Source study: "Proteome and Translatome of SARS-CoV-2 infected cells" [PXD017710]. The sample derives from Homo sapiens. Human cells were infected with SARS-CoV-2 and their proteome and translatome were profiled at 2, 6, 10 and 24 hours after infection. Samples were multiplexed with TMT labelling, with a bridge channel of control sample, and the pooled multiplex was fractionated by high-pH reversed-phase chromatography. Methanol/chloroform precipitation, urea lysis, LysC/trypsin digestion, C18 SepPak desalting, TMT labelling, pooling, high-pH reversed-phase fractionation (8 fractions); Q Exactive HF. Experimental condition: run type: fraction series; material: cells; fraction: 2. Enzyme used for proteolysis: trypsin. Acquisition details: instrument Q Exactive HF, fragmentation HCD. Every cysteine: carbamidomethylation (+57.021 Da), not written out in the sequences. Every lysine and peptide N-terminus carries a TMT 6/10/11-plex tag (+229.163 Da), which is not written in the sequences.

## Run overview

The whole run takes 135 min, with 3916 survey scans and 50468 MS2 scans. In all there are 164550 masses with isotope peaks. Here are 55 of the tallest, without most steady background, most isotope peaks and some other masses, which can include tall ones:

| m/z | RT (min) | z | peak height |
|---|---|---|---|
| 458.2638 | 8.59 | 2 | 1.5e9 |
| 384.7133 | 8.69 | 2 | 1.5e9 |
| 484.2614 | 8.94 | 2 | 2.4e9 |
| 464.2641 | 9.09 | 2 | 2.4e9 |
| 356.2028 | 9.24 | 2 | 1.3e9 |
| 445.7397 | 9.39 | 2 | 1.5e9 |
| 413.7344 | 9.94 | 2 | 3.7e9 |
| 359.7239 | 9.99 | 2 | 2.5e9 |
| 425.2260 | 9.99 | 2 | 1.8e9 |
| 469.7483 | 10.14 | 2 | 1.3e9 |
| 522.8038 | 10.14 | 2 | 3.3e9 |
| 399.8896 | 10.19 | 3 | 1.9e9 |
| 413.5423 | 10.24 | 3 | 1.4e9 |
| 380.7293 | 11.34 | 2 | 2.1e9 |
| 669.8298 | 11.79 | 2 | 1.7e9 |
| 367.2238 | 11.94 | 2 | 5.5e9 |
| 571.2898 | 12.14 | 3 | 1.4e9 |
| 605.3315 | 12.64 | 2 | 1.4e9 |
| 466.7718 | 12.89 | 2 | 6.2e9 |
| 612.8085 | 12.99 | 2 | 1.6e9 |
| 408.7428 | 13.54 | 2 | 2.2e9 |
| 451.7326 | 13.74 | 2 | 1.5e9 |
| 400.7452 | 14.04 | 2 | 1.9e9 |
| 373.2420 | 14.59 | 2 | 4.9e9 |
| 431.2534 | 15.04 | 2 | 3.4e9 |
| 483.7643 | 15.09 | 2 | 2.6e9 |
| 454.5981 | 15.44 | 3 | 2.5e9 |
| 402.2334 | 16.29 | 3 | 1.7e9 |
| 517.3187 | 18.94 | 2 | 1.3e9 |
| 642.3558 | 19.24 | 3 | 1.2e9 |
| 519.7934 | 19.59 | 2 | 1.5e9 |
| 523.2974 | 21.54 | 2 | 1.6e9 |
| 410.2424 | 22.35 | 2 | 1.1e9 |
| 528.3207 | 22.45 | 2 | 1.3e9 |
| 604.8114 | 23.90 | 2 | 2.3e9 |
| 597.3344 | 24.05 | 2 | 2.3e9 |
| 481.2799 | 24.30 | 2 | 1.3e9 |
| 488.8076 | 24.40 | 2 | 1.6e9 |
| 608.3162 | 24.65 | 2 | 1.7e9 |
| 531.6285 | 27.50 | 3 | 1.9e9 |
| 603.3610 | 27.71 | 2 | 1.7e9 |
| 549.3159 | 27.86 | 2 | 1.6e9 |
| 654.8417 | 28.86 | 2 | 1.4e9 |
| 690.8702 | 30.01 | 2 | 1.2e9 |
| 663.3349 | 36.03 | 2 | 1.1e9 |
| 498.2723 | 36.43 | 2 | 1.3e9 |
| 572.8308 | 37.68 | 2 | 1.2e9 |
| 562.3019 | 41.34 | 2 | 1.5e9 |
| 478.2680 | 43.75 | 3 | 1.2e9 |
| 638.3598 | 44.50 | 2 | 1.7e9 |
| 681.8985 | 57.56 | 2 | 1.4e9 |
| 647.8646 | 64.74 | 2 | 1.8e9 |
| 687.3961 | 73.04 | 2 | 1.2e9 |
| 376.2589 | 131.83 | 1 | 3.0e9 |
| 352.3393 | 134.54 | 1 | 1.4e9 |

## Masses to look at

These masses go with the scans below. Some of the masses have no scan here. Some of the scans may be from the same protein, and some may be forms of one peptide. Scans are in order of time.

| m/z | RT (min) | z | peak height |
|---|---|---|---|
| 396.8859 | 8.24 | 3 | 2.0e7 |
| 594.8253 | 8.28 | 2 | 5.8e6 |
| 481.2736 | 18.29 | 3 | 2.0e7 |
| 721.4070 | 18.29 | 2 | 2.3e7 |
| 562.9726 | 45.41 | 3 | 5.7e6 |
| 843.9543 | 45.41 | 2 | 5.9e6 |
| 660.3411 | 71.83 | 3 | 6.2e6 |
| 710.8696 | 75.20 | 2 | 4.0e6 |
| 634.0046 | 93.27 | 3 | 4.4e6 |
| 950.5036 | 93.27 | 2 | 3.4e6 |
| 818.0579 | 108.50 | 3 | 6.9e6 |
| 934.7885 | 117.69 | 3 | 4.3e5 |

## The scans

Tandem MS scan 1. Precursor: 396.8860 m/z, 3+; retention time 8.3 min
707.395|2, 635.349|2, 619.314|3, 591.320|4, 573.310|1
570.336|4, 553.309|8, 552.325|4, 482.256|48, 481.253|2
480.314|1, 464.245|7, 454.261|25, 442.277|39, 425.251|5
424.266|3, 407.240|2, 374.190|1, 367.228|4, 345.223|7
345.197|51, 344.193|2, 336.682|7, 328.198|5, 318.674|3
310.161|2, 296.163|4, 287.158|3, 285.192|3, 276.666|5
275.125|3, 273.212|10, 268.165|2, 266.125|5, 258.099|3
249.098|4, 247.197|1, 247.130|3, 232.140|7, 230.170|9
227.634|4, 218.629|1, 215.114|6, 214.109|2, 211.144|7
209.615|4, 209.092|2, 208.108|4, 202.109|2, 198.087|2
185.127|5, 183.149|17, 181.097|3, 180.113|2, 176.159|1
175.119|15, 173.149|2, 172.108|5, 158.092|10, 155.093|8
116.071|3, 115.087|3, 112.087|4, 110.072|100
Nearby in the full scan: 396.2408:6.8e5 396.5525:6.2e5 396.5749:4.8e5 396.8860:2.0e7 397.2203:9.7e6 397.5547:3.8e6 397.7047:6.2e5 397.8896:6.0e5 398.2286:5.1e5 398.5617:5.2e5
Match: DHHQPLGR - 99%
Assigned peaks:
110.072,H immonium
112.087,R-17 immonium
158.092,y1-17
175.119,y1
183.149,internal-PL-28
211.144,internal-PL
215.114,y2-17
230.170,cleaved tag
232.140,y2
247.130,internal-HH-28
266.125,internal-HQ
268.165,internal-PLG
275.125,internal-HH
310.161,b3^2+
328.198,y3-17
345.197,b1
345.223,y3
374.190,b4^2+
424.266,y4-18
425.251,y4-17
442.277,y4
454.261,a2
464.245,b2-18
482.256,b2
553.309,y5-17
570.336,y5
591.320,a3
619.314,b3
707.395,y6

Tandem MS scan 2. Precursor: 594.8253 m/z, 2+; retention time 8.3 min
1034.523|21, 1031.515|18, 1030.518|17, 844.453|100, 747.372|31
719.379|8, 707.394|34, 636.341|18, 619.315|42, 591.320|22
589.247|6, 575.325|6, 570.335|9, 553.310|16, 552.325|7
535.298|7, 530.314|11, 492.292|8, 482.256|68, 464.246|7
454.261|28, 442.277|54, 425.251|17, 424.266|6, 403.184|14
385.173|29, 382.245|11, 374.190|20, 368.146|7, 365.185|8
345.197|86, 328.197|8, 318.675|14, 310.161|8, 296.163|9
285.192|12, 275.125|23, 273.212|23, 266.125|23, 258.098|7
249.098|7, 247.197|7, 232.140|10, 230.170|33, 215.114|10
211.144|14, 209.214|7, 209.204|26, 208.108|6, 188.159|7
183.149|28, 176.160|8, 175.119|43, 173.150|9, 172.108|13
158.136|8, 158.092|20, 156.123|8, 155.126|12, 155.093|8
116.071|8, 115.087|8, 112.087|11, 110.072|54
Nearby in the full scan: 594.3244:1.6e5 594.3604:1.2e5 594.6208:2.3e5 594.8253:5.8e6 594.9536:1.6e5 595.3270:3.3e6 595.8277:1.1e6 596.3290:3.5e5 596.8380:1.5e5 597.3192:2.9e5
The same neutral mass as scan 1, at another charge and at about the same time. Recurring here: that scan's b2, b3, b4^2+, y1, y2, y4, y5 and y6.
Match: DHHQPLGR - 99%
Assigned peaks:
110.072,H immonium
112.087,R-17 immonium
158.092,y1-17
175.119,y1
183.149,internal-PL-28
211.144,internal-PL
215.114,y2-17
230.170,cleaved tag
232.140,y2
266.125,internal-HQ
275.125,internal-HH
328.197,y3-17
345.197,b1
365.185,b4-18^2+
374.190,b4^2+
403.184,internal-HHQ
424.266,y4-18
425.251,y4-17
442.277,y4
454.261,a2
464.246,b2-18
482.256,b2
553.310,y5-17
570.335,y5
591.320,a3
619.315,b3
707.394,y6
719.379,a4
747.372,b4
844.453,y7

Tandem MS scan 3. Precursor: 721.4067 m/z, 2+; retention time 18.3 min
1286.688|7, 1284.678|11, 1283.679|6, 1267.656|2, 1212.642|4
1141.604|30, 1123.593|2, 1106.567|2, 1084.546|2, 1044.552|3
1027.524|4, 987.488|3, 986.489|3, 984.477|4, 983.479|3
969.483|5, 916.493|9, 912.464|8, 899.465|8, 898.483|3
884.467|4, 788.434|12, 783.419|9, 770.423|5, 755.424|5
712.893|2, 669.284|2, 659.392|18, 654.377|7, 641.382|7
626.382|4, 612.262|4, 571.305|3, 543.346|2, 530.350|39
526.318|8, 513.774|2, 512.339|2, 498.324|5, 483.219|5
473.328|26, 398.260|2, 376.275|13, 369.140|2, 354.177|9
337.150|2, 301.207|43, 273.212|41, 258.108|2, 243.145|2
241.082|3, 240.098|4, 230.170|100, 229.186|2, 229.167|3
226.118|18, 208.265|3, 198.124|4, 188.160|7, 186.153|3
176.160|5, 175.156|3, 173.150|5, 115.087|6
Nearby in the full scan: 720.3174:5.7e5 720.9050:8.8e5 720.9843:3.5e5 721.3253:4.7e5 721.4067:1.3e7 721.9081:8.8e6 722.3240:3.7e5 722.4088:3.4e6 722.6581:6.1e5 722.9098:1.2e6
Match: APQQEEGPK - 99%
Assigned peaks:
198.124,internal-PQ-28
226.118,internal-PQ
230.170,cleaved tag
240.098,internal-QE-18
258.108,internal-QE
273.212,a1
301.207,b1
354.177,internal-PQQ
376.275,y1
398.260,b2
473.328,y2
483.219,internal-PQQE
498.324,a3
512.339,y3-18
513.774,y7-18^2+
526.318,b3
530.350,y3
571.305,y8^2+
612.262,internal-PQQEE
626.382,a4
641.382,y4-18
654.377,b4
659.392,y4
669.284,internal-PQQEEG
712.893,parent-17^2+
755.424,a5
770.423,y5-18
783.419,b5
788.434,y5
884.467,a6
898.483,y6-18
899.465,y6-17
912.464,b6
916.493,y6
969.483,b7
1027.524,y7-17
1044.552,y7
1123.593,y8-18
1141.604,y8

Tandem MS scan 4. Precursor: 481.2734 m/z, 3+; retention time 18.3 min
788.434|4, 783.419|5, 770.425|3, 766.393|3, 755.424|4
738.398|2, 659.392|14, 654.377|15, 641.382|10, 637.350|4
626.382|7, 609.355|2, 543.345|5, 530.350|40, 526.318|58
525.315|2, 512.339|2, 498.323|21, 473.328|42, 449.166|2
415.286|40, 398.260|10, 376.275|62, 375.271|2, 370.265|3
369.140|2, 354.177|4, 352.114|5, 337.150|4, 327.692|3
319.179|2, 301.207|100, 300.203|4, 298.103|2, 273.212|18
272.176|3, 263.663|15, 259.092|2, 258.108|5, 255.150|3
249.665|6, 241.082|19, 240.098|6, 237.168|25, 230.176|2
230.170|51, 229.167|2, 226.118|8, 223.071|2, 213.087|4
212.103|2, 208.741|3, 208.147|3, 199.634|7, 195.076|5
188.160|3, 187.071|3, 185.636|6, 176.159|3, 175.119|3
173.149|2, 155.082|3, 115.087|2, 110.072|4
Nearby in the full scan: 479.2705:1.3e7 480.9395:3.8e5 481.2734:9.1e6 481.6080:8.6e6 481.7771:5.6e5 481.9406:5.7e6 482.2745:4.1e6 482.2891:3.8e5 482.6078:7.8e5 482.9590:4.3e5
The same neutral mass as scan 3, at another charge and at about the same time. The peaks in common include scan 3's b3, b4, b5, y1, y2, y3, y4 and y5.
Match: APQQEEGPK - 99%
Assigned peaks:
155.082,internal-GP
187.071,internal-EG
226.118,internal-PQ
230.170,cleaved tag
237.168,y2^2+
240.098,internal-QE-18
241.082,internal-EE-18
258.108,internal-QE
259.092,internal-EE
273.212,a1
301.207,b1
354.177,internal-PQQ
370.265,a2
376.275,y1
398.260,b2
473.328,y2
498.323,a3
512.339,y3-18
526.318,b3
530.350,y3
626.382,a4
637.350,b4-17
641.382,y4-18
654.377,b4
659.392,y4
755.424,a5
766.393,b5-17
770.425,y5-18
783.419,b5
788.434,y5

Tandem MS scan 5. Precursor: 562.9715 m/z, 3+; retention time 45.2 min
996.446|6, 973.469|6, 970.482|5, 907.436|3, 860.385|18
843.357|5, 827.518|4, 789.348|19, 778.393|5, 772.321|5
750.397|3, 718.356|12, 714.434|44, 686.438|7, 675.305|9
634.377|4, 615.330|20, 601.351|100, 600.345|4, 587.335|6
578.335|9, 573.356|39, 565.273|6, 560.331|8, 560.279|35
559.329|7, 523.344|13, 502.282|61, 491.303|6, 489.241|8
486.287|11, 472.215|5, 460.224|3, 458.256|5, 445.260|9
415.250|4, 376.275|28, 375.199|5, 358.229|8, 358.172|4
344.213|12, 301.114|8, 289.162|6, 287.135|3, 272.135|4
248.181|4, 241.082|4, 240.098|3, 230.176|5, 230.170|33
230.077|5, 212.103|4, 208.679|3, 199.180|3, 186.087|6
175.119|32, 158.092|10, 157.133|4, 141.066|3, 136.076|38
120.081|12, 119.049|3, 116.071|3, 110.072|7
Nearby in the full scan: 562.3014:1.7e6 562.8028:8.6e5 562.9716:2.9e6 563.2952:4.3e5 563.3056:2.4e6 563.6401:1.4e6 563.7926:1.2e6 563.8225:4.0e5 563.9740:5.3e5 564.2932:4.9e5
Match: NTGVILANDANAER - 99%
Assigned peaks:
158.092,y1-17
175.119,y1
186.087,internal-AN
230.077,internal-ND
230.170,cleaved tag
287.135,y2-17
301.114,internal-AND
344.213,b1
358.172,y3-17
375.199,y3
445.260,b2
472.215,y4-17
489.241,y4
502.282,b3
560.279,y5
573.356,a4
601.351,b4
675.305,y6
686.438,a5
714.434,b5
772.321,y7-17
789.348,y7
827.518,b6
843.357,y8-17
860.385,y8
973.469,y9

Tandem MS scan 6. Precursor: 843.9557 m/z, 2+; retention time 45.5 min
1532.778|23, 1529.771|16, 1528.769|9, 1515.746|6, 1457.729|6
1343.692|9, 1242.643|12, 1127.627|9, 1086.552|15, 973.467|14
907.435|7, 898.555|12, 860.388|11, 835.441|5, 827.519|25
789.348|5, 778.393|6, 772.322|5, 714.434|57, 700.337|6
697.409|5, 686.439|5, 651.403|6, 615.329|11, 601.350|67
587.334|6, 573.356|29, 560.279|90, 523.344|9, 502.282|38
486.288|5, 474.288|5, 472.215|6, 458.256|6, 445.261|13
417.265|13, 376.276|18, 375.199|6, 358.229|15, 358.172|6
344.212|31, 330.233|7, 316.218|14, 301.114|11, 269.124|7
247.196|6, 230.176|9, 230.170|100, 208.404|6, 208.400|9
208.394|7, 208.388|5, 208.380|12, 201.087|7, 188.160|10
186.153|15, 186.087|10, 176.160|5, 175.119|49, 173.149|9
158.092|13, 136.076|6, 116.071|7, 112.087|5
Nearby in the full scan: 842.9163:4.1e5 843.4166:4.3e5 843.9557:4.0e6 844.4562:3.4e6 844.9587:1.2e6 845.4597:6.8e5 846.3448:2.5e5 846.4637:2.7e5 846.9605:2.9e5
Same neutral mass as scan 5, at another charge and at about the same time. Shared peaks include scan 5's b5, b6, y1, y3, y5, y7, y8 and y9.
Match: NTGVILANDANAER - 99%
Assigned peaks:
112.087,R-17 immonium
158.092,y1-17
175.119,y1
186.087,internal-AN
201.087,internal-AE
230.170,cleaved tag
301.114,internal-AND
316.218,a1
344.212,b1
358.172,y3-17
375.199,y3
417.265,a2
445.261,b2
472.215,y4-17
474.288,a3
502.282,b3
560.279,y5
573.356,a4
601.350,b4
686.439,a5
697.409,b5-17
714.434,b5
772.322,y7-17
789.348,y7
827.519,b6
835.441,parent-17^2+
860.388,y8
898.555,b7
973.467,y9
1086.552,y10
1127.627,b9
1242.643,y12
1343.692,y13

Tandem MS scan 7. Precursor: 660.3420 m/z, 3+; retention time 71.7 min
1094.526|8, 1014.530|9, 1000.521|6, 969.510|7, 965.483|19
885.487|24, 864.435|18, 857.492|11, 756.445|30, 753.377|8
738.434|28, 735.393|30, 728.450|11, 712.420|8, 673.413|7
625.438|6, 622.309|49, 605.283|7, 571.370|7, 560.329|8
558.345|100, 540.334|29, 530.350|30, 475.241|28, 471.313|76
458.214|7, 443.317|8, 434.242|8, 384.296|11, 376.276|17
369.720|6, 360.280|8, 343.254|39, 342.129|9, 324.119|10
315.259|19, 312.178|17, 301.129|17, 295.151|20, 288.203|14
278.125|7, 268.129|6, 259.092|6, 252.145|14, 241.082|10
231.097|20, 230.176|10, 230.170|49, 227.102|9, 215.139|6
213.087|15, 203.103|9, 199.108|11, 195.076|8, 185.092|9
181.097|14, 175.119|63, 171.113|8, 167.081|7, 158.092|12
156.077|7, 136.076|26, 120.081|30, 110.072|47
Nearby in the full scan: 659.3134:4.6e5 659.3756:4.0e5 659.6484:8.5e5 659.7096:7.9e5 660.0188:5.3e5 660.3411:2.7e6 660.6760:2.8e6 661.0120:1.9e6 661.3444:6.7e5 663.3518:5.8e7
Match: IQSPTEETEIFYHR - 99%
Assigned peaks:
110.072,H immonium
120.081,F immonium
136.076,Y immonium
158.092,y1-17
167.081,internal-SP-18
171.113,internal-PT-28
175.119,y1
181.097,internal-PT-18
185.092,internal-SP
199.108,internal-PT
203.103,internal-TE-28
213.087,internal-TE-18
230.170,cleaved tag
231.097,internal-TE
241.082,internal-EE-18
259.092,internal-EE
295.151,y2-17
301.129,internal-YH
312.178,y2
315.259,a1
343.254,b1
443.317,a2
458.214,y3-17
471.313,b2
475.241,y3
530.350,a3
540.334,b3-18
558.345,b3
605.283,y4-17
622.309,y4
728.450,a5
735.393,y5
738.434,b5-18
756.445,b5
857.492,a6
864.435,y6
885.487,b6
965.483,y7
1014.530,b7
1094.526,y8

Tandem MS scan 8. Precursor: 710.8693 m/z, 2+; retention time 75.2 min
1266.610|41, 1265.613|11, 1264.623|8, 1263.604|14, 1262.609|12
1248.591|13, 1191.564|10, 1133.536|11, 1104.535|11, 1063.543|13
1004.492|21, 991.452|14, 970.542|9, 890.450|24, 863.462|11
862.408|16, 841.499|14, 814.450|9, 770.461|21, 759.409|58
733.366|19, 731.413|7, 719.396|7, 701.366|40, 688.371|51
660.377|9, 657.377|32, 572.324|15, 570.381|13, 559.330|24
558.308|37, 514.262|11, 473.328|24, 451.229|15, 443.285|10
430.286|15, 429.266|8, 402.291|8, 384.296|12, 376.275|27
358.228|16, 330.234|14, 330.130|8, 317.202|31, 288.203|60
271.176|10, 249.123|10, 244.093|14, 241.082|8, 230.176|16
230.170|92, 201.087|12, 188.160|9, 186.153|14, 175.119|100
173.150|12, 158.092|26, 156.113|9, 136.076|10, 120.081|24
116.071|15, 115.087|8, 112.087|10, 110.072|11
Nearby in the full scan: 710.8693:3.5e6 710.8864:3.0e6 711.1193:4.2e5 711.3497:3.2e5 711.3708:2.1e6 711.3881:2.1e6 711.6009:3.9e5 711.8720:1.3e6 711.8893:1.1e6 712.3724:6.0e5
Match: SIEEAMNEIR - 99%
Assigned peaks:
112.087,R-17 immonium
158.092,y1-17
175.119,y1
201.087,internal-EA
230.170,cleaved tag
244.093,internal-NE
271.176,y2-17
288.203,y2
317.202,b1
330.130,internal-EEA
402.291,a2
430.286,b2
514.262,y4-17
559.330,b3
660.377,a4
688.371,b4
731.413,a5
733.366,y6
759.409,b5
862.408,y7
890.450,b6
991.452,y8
1004.492,b7
1104.535,y9
1133.536,b8

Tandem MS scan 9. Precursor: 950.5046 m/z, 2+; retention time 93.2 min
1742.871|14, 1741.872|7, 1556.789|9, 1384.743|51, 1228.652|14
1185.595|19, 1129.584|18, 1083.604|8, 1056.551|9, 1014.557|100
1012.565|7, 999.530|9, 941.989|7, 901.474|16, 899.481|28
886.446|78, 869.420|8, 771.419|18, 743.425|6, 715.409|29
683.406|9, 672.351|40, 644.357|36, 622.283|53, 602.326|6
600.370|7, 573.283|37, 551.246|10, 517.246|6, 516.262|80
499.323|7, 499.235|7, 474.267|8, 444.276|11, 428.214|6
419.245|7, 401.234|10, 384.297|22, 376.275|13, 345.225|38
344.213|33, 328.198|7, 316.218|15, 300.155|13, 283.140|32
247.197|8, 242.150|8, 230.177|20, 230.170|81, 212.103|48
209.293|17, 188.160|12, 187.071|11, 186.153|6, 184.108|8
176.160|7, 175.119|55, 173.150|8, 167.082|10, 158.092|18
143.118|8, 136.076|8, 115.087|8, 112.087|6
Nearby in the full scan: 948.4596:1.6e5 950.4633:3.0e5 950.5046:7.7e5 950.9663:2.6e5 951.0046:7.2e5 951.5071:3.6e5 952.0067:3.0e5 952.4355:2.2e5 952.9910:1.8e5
Match: NGDGVVDIGELQEGLR - 99%
Assigned peaks:
112.087,R-17 immonium
158.092,y1-17
175.119,y1
187.071,internal-GE
230.170,cleaved tag
242.150,internal-LQ
300.155,internal-IGE
316.218,a1
328.198,y3-17
344.213,b1
345.225,y3
401.234,b2
428.214,internal-GELQ
474.267,y4
499.235,b3-17
516.262,b3
573.283,b4
602.326,y5
644.357,a5
672.351,b5
715.409,y6
743.425,a6
771.419,b6
869.420,b7-17
886.446,b7
901.474,y8
941.989,parent-17^2+
999.530,b8
1014.557,y9
1056.551,b9
1129.584,y10
1185.595,b10
1228.652,y11
1384.743,y13
1556.789,y15

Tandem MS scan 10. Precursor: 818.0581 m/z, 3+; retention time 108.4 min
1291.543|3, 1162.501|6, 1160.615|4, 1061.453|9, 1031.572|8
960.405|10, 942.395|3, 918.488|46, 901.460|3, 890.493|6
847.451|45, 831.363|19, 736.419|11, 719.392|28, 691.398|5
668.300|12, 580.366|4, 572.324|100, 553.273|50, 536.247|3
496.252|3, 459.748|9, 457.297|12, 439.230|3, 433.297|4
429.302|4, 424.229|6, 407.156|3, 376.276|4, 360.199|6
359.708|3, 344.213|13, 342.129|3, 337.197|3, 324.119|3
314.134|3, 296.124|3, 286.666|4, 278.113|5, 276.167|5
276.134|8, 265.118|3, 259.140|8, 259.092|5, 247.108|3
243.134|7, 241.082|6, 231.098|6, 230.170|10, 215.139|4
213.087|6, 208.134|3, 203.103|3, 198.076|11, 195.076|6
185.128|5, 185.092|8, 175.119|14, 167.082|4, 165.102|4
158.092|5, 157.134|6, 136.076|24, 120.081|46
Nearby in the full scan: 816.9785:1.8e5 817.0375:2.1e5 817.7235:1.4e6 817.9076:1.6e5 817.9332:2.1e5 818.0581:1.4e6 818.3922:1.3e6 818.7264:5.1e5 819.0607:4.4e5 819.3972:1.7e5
Match: unknown

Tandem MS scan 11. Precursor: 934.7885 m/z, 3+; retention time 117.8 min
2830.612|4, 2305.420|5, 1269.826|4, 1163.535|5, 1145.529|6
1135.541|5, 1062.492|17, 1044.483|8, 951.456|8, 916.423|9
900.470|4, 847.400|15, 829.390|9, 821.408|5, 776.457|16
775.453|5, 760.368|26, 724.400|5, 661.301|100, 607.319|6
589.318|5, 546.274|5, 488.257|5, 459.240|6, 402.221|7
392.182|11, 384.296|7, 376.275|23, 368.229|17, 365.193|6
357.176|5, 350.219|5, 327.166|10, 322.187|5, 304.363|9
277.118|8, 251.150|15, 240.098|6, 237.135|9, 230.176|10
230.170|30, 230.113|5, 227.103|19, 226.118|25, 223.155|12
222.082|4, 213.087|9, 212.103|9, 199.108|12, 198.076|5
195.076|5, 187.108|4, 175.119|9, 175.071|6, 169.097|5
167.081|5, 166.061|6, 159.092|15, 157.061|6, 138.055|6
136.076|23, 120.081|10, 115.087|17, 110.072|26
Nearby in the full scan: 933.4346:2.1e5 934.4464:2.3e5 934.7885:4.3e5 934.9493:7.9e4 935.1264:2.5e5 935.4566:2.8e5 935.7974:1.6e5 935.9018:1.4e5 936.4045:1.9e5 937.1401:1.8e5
Match: no peptide assigned

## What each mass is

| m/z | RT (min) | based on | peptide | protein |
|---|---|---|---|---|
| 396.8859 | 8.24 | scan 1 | DHHQPLGR | NOP2 |
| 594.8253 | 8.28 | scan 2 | DHHQPLGR | NOP2 |
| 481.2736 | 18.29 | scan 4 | APQQEEGPK | GTF2F1 |
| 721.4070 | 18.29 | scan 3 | APQQEEGPK | GTF2F1 |
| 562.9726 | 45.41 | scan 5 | NTGVILANDANAER | NOP2 |
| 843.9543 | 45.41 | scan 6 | NTGVILANDANAER | NOP2 |
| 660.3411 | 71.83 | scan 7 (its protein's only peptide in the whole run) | IQSPTEETEIFYHR | SFXN4 (rests on one peptide) |
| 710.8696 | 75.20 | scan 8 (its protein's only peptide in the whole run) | SIEEAMNEIR | SPAG7 (rests on one peptide) |
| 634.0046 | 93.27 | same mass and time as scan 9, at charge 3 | NGDGVVDIGELQEGLR | SLC25A24 |
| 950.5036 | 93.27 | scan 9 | NGDGVVDIGELQEGLR | SLC25A24 |
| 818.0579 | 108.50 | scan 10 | unknown | - |
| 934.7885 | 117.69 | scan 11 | unknown | - |

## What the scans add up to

- Scans 1, 2, 5 and 6: 2 peptides of 28S rRNA (cytosine(4447)-C(5))-methyltransferase (NOP2, P46087). These scans cover residues 408-421 and 744-751 of its 812 residues.